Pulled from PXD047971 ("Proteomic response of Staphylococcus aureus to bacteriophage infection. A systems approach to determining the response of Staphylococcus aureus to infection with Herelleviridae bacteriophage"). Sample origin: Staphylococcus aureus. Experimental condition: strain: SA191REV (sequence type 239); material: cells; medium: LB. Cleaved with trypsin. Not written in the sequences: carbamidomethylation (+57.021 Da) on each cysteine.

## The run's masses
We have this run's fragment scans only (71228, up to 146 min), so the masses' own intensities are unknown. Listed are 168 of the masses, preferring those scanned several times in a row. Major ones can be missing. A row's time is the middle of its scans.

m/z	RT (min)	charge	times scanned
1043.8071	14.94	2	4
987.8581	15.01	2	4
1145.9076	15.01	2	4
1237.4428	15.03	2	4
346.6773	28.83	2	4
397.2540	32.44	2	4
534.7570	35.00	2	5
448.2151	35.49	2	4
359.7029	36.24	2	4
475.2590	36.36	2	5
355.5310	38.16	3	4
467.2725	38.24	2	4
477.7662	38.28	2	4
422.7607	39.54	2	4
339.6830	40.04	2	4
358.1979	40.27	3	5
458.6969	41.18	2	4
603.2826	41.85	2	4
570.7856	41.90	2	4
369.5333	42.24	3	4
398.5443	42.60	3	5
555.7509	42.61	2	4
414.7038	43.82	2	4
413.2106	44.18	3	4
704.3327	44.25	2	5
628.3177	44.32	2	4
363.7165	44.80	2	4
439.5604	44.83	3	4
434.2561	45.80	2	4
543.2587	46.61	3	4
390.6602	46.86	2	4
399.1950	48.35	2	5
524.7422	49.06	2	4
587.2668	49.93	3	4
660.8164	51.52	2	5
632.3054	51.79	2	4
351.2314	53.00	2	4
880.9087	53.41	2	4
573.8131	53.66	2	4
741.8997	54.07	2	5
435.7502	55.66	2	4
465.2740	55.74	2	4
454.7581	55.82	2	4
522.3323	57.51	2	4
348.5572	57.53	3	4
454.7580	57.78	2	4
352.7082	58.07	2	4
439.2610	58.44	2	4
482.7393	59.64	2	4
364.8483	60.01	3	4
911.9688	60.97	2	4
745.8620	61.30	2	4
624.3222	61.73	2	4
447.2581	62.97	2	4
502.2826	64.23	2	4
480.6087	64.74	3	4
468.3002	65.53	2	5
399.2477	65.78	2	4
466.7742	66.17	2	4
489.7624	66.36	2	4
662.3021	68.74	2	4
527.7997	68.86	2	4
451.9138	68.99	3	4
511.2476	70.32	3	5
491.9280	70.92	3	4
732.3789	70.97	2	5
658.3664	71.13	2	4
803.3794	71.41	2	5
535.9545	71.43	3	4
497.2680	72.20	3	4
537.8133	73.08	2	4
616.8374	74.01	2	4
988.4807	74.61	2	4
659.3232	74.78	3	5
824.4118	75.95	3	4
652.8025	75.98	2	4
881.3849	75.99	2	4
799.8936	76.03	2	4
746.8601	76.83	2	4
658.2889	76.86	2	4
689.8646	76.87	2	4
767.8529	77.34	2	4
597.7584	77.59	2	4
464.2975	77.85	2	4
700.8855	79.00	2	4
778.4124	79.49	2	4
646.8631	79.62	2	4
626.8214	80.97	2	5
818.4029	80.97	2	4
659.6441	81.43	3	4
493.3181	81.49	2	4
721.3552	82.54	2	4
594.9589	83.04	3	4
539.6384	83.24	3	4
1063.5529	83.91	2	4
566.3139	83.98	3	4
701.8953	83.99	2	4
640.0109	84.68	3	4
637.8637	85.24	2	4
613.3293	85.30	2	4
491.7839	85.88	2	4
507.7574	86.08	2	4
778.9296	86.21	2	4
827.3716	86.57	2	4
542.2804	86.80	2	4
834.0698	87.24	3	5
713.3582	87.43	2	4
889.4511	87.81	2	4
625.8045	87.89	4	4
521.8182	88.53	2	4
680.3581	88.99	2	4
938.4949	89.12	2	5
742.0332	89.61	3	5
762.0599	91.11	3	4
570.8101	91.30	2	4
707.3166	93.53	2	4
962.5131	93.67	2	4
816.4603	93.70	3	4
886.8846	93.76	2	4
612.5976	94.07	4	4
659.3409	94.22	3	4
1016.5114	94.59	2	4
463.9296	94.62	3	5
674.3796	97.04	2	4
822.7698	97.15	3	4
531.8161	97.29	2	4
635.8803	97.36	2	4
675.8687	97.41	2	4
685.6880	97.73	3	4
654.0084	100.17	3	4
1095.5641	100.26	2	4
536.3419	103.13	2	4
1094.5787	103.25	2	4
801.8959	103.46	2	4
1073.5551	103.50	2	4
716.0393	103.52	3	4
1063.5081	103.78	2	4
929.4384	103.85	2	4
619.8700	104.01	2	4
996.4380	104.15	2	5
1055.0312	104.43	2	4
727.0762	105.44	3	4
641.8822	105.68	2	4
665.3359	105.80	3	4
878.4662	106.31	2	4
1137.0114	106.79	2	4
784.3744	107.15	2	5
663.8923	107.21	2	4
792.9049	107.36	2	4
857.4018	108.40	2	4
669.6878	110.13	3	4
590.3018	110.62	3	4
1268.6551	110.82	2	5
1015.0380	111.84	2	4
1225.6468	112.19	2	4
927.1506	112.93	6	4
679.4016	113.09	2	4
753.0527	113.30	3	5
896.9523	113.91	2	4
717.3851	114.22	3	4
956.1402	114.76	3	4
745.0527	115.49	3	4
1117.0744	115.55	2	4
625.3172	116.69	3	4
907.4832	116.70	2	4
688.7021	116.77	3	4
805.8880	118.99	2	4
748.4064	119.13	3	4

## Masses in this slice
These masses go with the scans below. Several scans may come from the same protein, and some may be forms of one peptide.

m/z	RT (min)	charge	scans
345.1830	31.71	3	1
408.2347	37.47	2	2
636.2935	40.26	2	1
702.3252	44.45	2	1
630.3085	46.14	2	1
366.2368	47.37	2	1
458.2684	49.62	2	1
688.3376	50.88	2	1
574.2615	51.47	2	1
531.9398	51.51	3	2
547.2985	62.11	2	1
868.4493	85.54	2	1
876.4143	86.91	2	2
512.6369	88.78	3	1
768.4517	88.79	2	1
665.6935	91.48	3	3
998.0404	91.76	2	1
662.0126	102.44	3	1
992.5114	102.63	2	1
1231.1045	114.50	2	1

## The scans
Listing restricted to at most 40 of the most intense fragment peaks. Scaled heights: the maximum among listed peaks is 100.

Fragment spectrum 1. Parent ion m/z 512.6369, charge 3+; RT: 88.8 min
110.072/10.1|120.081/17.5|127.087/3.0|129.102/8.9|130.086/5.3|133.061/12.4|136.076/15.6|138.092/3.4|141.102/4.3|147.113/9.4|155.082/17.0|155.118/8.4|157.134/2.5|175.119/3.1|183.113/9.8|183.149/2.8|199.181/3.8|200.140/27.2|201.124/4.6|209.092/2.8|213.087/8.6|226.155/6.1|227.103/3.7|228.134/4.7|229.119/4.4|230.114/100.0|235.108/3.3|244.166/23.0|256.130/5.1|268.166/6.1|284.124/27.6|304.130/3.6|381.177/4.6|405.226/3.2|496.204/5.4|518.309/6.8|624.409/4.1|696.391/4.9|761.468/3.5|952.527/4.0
Possible peptides:
#1 NLLGTYLHGPILPK (0.90)
From: Lipid II isoglutaminyl synthase (glutamine-hydrolyzing) subunit GatD (gatD, A0A0H3JN63)
Peak annotations:
200.14 → a2
244.17 → y2
136.08 → immonium Y
110.07 → immonium H
147.11 → y1
129.10 → y1-H2O
226.16 → y2-H2O
268.17 → internal GPI
130.09 → y1-NH3
228.13 → b2
624.41 → y6
761.47 → y7
405.23 → internal LHGP

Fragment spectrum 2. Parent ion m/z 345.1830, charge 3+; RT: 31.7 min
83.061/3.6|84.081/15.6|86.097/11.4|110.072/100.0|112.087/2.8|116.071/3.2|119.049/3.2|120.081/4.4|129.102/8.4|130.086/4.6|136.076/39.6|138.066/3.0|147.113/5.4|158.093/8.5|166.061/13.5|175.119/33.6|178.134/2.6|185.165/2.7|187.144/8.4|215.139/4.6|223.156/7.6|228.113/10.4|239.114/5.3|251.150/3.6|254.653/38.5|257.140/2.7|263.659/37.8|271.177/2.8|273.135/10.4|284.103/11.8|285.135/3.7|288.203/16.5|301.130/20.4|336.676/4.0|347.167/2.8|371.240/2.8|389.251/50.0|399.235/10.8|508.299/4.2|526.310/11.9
Possible peptides:
#1 HIGGTHHFK (0.90)
From: GrpB family protein (GAY51_04060, A0A6A9GSC7)
Peak annotations:
110.07 → immonium H
84.08 → immonium K-NH3
86.10 → immonium L/I
129.10 → y1-H2O
223.16 → a2
147.11 → y1
130.09 → y1-NH3
120.08 → immonium F
251.15 → b2

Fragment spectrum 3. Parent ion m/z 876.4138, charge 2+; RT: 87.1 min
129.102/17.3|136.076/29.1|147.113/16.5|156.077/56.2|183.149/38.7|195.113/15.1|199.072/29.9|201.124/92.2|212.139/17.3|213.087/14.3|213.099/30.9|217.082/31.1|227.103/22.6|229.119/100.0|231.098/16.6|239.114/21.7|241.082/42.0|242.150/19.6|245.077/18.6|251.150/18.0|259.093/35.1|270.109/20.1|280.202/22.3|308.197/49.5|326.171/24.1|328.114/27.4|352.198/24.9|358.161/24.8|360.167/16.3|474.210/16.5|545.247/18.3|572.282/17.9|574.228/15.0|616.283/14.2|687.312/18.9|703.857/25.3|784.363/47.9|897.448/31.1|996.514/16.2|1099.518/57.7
Possible peptides:
#1 DTEPPIPGDLTAANFGH (0.99)
From: Type II pantothenate kinase (coaW, Q99SC8)
Peak annotations:
1099.52 → y11
156.08 → y1
308.20 → internal PPI
217.08 → b2
213.10 → y2
199.07 → b2-H2O
328.11 → b3-H2O
703.86 → y14(2+)
270.11 → internal PGD
545.25 → y5
474.21 → y4
360.17 → y3
616.28 → y6

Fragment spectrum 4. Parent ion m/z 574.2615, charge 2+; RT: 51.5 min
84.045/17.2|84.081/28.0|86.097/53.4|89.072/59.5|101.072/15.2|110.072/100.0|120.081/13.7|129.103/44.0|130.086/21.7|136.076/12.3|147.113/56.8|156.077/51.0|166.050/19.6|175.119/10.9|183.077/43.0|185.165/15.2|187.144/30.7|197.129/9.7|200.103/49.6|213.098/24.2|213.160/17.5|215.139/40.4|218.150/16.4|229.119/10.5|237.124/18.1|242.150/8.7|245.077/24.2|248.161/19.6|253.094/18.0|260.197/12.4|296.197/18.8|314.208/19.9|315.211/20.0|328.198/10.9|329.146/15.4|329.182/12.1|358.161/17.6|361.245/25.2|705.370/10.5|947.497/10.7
Possible peptides: unassigned

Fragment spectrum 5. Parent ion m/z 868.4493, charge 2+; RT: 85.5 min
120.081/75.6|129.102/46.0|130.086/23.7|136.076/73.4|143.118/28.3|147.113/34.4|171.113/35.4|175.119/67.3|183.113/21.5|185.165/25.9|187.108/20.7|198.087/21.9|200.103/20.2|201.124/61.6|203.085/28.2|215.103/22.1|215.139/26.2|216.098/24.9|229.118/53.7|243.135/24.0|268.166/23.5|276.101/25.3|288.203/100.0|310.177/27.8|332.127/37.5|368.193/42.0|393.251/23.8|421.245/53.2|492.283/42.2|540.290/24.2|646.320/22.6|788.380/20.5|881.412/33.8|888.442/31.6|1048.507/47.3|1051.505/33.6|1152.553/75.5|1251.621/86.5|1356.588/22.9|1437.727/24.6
Possible peptides:
#1 VAQSVVTYLENEDIR (0.99)
From: DNA ligase (ligA, Q9AIU7)
Peak annotations:
288.20 → y2
1251.62 → y10
1152.55 → y9
136.08 → immonium Y
175.12 → y1
201.12 → internal VT
229.12 → internal DI
368.19 → b4-H2O
171.11 → b2
1051.51 → y8
888.44 → y7
143.12 → a2
215.14 → internal LE-CO
216.10 → internal QS
1437.73 → y12
243.14 → internal LE
646.32 → y5
198.09 → internal QS-H2O
183.11 → internal VT-H2O
187.11 → internal SV
200.10 → internal AQ

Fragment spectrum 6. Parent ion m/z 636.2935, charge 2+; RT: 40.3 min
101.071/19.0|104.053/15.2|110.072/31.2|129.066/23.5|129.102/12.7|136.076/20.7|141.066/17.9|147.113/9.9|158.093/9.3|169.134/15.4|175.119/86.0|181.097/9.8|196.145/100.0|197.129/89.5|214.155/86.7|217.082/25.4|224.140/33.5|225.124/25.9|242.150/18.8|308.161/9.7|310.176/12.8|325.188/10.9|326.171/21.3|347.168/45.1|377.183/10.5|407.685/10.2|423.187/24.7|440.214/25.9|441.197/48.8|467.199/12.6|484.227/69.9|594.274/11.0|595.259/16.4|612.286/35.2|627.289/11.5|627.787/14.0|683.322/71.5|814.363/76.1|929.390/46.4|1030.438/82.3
Possible peptides:
#1 QLTDMAQHGDR (0.99)
From: Type II pantothenate kinase (coaW, Q99SC8)
Peak annotations:
214.16 → a2
175.12 → y1
1030.44 → y9
814.36 → y7
683.32 → y6
484.23 → y4
441.20 → b4-NH3
929.39 → y8
347.17 → y3
612.29 → y5
224.14 → b2-H2O
110.07 → immonium H
440.21 → b4-H2O
225.12 → b2-NH3
217.08 → internal TD
326.17 → b3-NH3
101.07 → a1
242.15 → b2
595.26 → y5-NH3
104.05 → immonium M
627.79 → prec-NH3(2+)
467.20 → y4-NH3
627.29 → prec-H2O(2+)
594.27 → y5-H2O
325.19 → b3-H2O
407.69 → y7(2+)
158.09 → y1-NH3

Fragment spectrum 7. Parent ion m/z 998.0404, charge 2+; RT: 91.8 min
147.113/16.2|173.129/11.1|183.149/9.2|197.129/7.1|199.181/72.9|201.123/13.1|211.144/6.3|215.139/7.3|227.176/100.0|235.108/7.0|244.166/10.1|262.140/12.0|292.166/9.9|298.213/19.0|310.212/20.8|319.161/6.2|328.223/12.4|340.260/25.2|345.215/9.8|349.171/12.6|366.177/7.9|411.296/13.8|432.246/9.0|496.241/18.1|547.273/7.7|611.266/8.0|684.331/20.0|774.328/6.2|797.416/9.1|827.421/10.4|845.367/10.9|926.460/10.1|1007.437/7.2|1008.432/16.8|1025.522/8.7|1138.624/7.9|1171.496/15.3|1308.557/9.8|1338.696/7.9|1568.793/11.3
Possible peptides:
#1 LLTVTEAELVEIHDIGDK (0.99)
From: DNA ligase (ligA, Q9AIU7)
Peak annotations:
227.18 → b2
199.18 → a2
310.21 → b3-H2O
684.33 → y6
147.11 → y1
201.12 → internal TV
328.22 → b3
262.14 → y2
1568.79 → y14
173.13 → internal TV-CO
926.46 → y8
797.42 → y7
432.25 → y4
1025.52 → y9
366.18 → internal IHD
1338.70 → y12
547.27 → y5
215.14 → internal LT
197.13 → internal LT-H2O
319.16 → y3

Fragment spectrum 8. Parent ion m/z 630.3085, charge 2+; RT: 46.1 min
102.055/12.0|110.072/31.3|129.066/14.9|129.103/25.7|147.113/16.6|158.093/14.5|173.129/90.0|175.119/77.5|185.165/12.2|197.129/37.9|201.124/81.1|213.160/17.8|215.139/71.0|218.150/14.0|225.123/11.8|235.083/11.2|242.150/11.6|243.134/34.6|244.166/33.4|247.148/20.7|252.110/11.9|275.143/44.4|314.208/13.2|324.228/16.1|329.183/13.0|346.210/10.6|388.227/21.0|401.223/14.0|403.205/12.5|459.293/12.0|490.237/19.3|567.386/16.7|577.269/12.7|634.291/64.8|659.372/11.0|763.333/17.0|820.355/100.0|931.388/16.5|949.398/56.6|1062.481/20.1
Possible peptides:
#1 EIDNEAEIQAK (0.99)
From: Lipid II isoglutaminyl synthase (glutamine-hydrolyzing) subunit GatD (gatD, A0A0H3JN63)
Peak annotations:
201.12 → y2-NH3
215.14 → a2
243.13 → b2
129.10 → y1-H2O
147.11 → y1
218.15 → y2
329.18 → y3-NH3
102.06 → a1
459.29 → y4
225.12 → b2-H2O
659.37 → y6
346.21 → y3

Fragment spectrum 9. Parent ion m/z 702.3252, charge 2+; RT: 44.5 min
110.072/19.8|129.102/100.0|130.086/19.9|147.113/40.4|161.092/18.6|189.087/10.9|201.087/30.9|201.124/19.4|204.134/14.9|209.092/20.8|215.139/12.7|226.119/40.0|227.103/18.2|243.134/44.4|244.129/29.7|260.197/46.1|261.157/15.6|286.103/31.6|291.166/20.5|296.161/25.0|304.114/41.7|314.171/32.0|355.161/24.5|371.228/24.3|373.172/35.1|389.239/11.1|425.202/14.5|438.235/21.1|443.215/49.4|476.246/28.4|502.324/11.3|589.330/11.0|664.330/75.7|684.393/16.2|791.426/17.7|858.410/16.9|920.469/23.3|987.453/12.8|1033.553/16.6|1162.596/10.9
Possible peptides:
#1 TSDIEGHPEFSGK (0.99)
From: DNA ligase (ligA, Q9AIU7)
Peak annotations:
129.10 → y1-H2O
664.33 → y6
304.11 → b3
147.11 → y1
286.10 → b3-H2O
438.24 → y4
291.17 → y3
130.09 → y1-NH3
110.07 → immonium H
161.09 → a2
858.41 → y8
204.13 → y2
987.45 → y9
189.09 → b2

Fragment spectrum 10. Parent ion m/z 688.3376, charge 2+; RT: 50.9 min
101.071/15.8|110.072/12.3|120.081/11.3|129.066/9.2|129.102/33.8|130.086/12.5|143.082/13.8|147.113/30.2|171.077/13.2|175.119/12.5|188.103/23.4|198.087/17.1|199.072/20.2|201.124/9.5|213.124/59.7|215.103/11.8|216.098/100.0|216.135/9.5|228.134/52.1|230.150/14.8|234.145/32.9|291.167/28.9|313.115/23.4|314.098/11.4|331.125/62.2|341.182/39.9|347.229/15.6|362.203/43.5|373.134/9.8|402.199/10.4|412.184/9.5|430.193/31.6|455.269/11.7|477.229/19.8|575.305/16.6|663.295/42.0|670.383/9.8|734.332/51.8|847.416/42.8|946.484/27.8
Possible peptides:
#1 NTDVVIAGEDAGSK (0.99)
From: DNA ligase (ligA, Q9AIU7)
Peak annotations:
216.10 → b2
331.13 → b3
734.33 → y8
362.20 → y4
847.42 → y9
663.30 → y7
129.10 → y1-H2O
234.15 → y2
430.19 → b4
147.11 → y1
291.17 → y3
946.48 → y10
313.12 → b3-H2O
188.10 → a2
199.07 → b2-NH3
477.23 → y5
198.09 → b2-H2O
101.07 → internal AG-CO
130.09 → y1-NH3
215.10 → internal DV
314.10 → b3-NH3
402.20 → a4
373.13 → internal AGED
216.14 → y2-H2O
412.18 → b4-H2O
129.07 → internal AG

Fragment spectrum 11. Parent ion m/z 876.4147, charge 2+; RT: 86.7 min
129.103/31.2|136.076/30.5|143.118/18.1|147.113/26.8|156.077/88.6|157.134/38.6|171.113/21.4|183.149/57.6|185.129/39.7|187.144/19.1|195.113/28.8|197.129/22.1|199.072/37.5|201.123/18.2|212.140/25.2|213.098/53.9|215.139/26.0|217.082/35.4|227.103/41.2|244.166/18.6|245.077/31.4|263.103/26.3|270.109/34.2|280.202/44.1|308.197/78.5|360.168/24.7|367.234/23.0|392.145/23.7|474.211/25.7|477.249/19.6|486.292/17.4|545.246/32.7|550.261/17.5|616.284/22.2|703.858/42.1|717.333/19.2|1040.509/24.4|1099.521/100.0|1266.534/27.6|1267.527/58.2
The same precursor as scan 3 and at about the same time. Shared peaks include that scan's y1, y2, y3, y4, y5, y6, y11 and y14(2+).
Possible peptides:
#1 DTEPPIPGDLTAANFGH (0.99)
From: Type II pantothenate kinase (coaW, Q99SC8)
Peak annotations:
1099.52 → y11
156.08 → y1
308.20 → internal PPI
213.10 → y2
703.86 → y14(2+)
199.07 → b2-H2O
217.08 → b2
270.11 → internal PGD
545.25 → y5
474.21 → y4
360.17 → y3
616.28 → y6
717.33 → y7
550.26 → y11(2+)

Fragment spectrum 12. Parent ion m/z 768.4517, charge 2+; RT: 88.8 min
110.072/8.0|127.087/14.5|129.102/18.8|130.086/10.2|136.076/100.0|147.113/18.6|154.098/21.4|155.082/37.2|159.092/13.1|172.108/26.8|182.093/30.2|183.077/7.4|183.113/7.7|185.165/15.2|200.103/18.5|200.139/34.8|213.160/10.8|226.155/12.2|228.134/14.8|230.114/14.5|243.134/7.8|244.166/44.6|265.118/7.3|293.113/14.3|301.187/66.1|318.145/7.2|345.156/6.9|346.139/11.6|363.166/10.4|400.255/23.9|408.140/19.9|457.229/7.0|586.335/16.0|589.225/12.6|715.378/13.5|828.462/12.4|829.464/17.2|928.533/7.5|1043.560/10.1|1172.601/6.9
Same neutral mass as scan 1, in a different charge state and at about the same time. Recurring here: that scan's b2, y1 and y2.
Possible peptides:
#1 NLLGTYLHGPILPK (0.60)
From: Lipid II isoglutaminyl synthase (glutamine-hydrolyzing) subunit GatD (gatD, A0A0H3JN63), if the peptide is right
Peak annotations:
136.08 → immonium Y
244.17 → y2
200.14 → a2
129.10 → y1-H2O
147.11 → y1
228.13 → b2
226.16 → y2-H2O
130.09 → y1-NH3
110.07 → immonium H
Another precursor seems to contribute: QAYEDVIEWVGPK [z=2] - b2 200.10, y3 301.19, b3 363.17, y4 400.26, y5 586.34, y6 715.38, y7 828.46

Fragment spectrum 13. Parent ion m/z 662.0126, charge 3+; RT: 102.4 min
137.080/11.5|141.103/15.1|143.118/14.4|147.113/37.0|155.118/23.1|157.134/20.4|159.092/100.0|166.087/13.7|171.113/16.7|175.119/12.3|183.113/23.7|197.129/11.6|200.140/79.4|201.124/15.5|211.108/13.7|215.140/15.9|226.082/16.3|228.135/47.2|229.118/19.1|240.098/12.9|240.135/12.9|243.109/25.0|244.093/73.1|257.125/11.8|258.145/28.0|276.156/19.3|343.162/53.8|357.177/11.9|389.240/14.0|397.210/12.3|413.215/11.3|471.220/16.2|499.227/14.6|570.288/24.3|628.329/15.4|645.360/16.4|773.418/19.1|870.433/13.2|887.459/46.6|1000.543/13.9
Possible peptides:
#1 NIDQVVEWLNQQQIEK (0.99)
From: Type II pantothenate kinase (coaW, Q99SC8)
Peak annotations:
159.09 → immonium W
200.14 → a2
244.09 → internal DQ
343.16 → b3
228.14 → b2
887.46 → y7
147.11 → y1
258.15 → y2-H2O
243.11 → internal NQ
570.29 → b5
276.16 → y2
229.12 → internal ID
773.42 → y6
645.36 → y5
471.22 → b4
201.12 → internal ID-CO
628.33 → y5-NH3
499.23 → internal NQQQ
389.24 → y3
1000.54 → y8
211.11 → b2-NH3
870.43 → y7-NH3
357.18 → internal IDQ
257.13 → internal QQ

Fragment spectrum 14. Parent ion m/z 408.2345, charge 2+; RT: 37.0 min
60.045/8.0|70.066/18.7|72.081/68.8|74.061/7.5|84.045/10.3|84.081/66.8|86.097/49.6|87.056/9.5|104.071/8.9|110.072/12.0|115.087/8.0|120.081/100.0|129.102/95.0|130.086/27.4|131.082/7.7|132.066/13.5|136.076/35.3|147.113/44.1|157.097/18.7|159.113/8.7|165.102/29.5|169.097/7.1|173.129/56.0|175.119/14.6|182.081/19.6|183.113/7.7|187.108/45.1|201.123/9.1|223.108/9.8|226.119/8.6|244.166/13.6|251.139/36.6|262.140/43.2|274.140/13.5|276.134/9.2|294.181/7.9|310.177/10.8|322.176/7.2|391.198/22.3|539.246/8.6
Possible peptides:
#1 VSALSNPK (0.90)
From: Putative phi PVL-like protein (NCTC7878_02733, A0A2W2XVH6)
Peak annotations:
129.10 → y1-H2O
72.08 → immonium V
84.08 → immonium K-NH3
86.10 → immonium L/I
187.11 → b2
147.11 → y1
130.09 → y1-NH3
70.07 → immonium P
244.17 → y2
87.06 → immonium N
159.11 → a2
60.05 → immonium S
169.10 → b2-H2O

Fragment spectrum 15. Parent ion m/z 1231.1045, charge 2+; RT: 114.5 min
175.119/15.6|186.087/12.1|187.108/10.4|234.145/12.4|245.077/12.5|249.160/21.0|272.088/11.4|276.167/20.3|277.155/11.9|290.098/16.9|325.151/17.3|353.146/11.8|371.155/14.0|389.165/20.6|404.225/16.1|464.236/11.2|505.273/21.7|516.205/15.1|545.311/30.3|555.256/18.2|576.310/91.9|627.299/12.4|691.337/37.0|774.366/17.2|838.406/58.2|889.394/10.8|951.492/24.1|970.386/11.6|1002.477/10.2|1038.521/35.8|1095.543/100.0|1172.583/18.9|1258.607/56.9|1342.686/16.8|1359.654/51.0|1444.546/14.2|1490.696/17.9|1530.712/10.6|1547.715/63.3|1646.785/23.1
Possible peptides:
#1 YITPDGTELEGLGILDFYTESK (0.90)
From: Lipid II isoglutaminyl synthase (glutamine-hydrolyzing) subunit GatD (gatD, A0A0H3JN63)
Peak annotations:
249.16 → a2
1172.58 → y10
774.37 → y6
1342.69 → y12
234.15 → y2
627.30 → y5
277.16 → b2
464.24 → y4
889.39 → y7
1002.48 → y8
Another precursor seems to contribute: NASNESFGYTEDEIVSSDVVGMTYGSLFDATQTR [z=3] - y1 175.12, b2 186.09, y2 276.17, y3 404.23, y4 505.27, b5 516.21, y5 576.31, y6 691.34, y7 838.41, y8 951.49, b9 970.39, y9 1038.52, y10 1095.54, y11 1258.61, y12 1359.65, b13 1444.55, y13 1490.70, y14 1547.72, y15 1646.79

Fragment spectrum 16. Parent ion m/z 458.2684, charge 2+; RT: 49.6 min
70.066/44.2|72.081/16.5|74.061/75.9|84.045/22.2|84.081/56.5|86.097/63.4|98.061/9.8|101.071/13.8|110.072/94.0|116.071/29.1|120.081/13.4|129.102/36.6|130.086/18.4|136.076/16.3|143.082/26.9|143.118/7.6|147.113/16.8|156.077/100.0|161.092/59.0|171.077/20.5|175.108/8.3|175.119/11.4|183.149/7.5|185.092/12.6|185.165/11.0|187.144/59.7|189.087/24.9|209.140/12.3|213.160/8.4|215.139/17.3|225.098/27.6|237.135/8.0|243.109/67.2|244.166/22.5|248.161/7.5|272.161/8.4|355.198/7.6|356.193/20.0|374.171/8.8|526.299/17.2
Possible peptides:
#1 KGIPFEPK (0.30)
From: Lipid II isoglutaminyl synthase (glutamine-hydrolyzing) subunit GatD (gatD, A0A0H3JN63), if the peptide is right
Peak annotations:
86.10 → immonium L/I
84.08 → immonium K-NH3
70.07 → immonium P
129.10 → y1-H2O
244.17 → y2
84.05 → immonium E-H2O
130.09 → y1-NH3
526.30 → b5-NH3
147.11 → y1
120.08 → immonium F
355.20 → y3-H2O

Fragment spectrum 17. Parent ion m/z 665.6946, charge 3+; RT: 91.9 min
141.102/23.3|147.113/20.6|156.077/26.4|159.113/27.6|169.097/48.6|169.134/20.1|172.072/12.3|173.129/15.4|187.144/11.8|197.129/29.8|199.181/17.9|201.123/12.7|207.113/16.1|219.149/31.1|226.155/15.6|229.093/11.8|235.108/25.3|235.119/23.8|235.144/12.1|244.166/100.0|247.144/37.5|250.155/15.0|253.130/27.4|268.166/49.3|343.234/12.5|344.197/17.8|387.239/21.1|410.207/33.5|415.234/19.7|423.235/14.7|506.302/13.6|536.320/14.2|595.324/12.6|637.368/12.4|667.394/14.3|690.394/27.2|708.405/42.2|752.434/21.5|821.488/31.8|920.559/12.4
Possible peptides:
#1 LLTVTEAELVEIHDIGDK (0.60)
From: DNA ligase (ligA, Q9AIU7), if the peptide is right
Peak annotations:
147.11 → y1
199.18 → a2

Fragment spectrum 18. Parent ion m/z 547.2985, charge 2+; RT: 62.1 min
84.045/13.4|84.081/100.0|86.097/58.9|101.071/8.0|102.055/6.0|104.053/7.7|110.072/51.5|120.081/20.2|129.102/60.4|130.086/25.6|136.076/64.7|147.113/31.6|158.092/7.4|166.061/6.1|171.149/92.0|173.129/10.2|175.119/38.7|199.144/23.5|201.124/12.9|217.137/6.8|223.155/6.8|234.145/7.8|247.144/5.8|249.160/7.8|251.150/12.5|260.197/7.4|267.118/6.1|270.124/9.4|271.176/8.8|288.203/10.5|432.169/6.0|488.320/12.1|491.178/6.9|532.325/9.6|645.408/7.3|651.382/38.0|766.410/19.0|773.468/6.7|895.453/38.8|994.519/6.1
Possible peptides:
#1 VVEDYTVLR (0.99)
From: Type II pantothenate kinase (coaW, Q99SC8)
Peak annotations:
171.15 → a2
136.08 → immonium Y
86.10 → immonium L/I
895.45 → y7
175.12 → y1
651.38 → y5
199.14 → b2
766.41 → y6
84.05 → immonium E-H2O
201.12 → internal TV
488.32 → y4
288.20 → y2
173.13 → internal TV-CO
271.18 → y2-NH3
158.09 → y1-NH3
994.52 → y8
102.06 → immonium E

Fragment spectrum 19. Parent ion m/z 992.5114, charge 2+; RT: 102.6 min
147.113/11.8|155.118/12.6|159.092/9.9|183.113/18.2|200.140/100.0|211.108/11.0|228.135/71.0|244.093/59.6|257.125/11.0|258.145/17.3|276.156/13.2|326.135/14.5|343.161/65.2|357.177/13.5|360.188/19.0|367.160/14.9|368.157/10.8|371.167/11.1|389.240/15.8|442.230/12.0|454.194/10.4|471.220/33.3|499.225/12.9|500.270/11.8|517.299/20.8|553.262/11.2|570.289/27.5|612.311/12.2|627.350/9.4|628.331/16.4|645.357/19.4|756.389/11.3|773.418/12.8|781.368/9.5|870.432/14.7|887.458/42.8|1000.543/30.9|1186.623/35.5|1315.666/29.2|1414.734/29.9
The same neutral mass as scan 13, at another charge and at about the same time. Shared peaks include that scan's b5, y1, y2, y3, y5, y6, y7 and y8.
Possible peptides:
#1 NIDQVVEWLNQQQIEK (0.99)
From: Type II pantothenate kinase (coaW, Q99SC8)
Peak annotations:
200.14 → a2
228.14 → b2
343.16 → b3
244.09 → internal DQ
887.46 → y7
1186.62 → y9
471.22 → b4
1000.54 → y8
1414.73 → y11
1315.67 → y10
570.29 → b5
517.30 → y4
645.36 → y5
258.15 → y2-H2O
628.33 → y5-NH3
389.24 → y3
870.43 → y7-NH3
326.14 → b3-NH3
357.18 → internal IDQ
276.16 → y2
499.23 → internal NQQQ
773.42 → y6
442.23 → internal DQVV
147.11 → y1
500.27 → y4-NH3
756.39 → y6-NH3
553.26 → b5-NH3
371.17 → internal NQQ
257.13 → internal QQ
211.11 → b2-NH3
454.19 → b4-NH3
159.09 → immonium W
781.37 → b7-NH3
627.35 → y5-H2O

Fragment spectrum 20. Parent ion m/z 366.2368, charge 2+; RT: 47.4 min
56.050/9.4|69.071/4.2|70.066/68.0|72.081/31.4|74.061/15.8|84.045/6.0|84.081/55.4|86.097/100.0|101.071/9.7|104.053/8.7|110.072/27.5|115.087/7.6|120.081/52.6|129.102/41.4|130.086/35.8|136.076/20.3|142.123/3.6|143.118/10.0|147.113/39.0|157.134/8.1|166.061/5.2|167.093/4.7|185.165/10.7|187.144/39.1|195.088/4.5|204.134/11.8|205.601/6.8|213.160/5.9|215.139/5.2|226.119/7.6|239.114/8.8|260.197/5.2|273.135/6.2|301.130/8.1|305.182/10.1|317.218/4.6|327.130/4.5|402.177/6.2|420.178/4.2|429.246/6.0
Possible peptides:
#1 TIVLTGK (0.90)
From: DNA ligase (ligA, Q9AIU7)
Peak annotations:
86.10 → immonium L/I
84.08 → immonium K-NH3
129.10 → y1-H2O
187.14 → a2
147.11 → y1
130.09 → y1-NH3
72.08 → immonium V
74.06 → a1
204.13 → y2
185.17 → internal IV-CO
305.18 → y3
213.16 → internal IV
215.14 → b2

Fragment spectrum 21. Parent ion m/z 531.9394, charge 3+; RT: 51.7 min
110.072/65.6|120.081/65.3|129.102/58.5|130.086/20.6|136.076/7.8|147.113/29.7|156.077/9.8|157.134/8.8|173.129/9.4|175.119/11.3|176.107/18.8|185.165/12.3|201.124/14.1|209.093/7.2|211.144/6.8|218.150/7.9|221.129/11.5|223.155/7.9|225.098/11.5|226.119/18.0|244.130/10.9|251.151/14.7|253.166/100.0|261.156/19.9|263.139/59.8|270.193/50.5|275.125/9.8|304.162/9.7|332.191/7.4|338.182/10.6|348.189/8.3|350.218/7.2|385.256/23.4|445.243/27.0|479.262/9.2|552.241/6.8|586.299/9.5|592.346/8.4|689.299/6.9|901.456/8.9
Possible peptides:
#1 VLHHLDADFTPSNK (0.90)
From: Type II pantothenate kinase (coaW, Q99SC8)
Peak annotations:
110.07 → immonium H
120.08 → immonium F
129.10 → y1-H2O
147.11 → y1
445.24 → y4
130.09 → y1-NH3
261.16 → y2
185.17 → a2
244.13 → y2-NH3
901.46 → b8
348.19 → y3
350.22 → b3

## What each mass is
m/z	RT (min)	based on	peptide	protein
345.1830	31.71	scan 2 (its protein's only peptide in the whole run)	HIGGTHHFK	GrpB family protein (A0A6A9GSC7) (rests on one peptide)
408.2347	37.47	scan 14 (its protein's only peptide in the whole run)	VSALSNPK	Putative phi PVL-like protein (A0A2W2XVH6) (rests on one peptide)
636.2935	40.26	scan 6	QLTDMAQHGDR	coaW
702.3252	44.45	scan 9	TSDIEGHPEFSGK	ligA
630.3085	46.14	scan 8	EIDNEAEIQAK	gatD
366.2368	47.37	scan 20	TIVLTGK	ligA
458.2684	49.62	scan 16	KGIPFEPK (only a guess)	gatD, if the peptide is right
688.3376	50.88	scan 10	NTDVVIAGEDAGSK	ligA
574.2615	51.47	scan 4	unknown	-
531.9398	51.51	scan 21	VLHHLDADFTPSNK	coaW
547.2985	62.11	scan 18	VVEDYTVLR	coaW
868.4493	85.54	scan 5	VAQSVVTYLENEDIR	ligA
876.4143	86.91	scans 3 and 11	DTEPPIPGDLTAANFGH	coaW
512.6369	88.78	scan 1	NLLGTYLHGPILPK	gatD
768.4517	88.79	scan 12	NLLGTYLHGPILPK (uncertain)	gatD, if the peptide is right
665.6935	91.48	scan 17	LLTVTEAELVEIHDIGDK (uncertain)	ligA, if the peptide is right
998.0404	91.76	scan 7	LLTVTEAELVEIHDIGDK	ligA
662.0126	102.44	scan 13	NIDQVVEWLNQQQIEK	coaW
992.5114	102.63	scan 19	NIDQVVEWLNQQQIEK	coaW
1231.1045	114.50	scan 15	YITPDGTELEGLGILDFYTESK	gatD

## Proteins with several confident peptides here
- Scans 1, 8 and 15: 3 peptides of Lipid II isoglutaminyl synthase (glutamine-hydrolyzing) subunit GatD (gatD, A0A0H3JN63). These scans cover residues 104-125, 182-195 and 219-229 of its 243 residues. Scans 12 and 16 may belong here too.
- Scans 3, 6, 11, 13, 18, 19 and 21: 5 peptides of Type II pantothenate kinase (coaW, Q99SC8). These scans cover residues 31-46, 139-149, 162-192 and 236-244 of its 267 residues.
- Scans 5, 7, 9, 10 and 20: 5 peptides of DNA ligase (ligA, Q9AIU7). These scans cover residues 530-562, 582-601 and 628-641 of its 667 residues. Scan 17 may belong here too.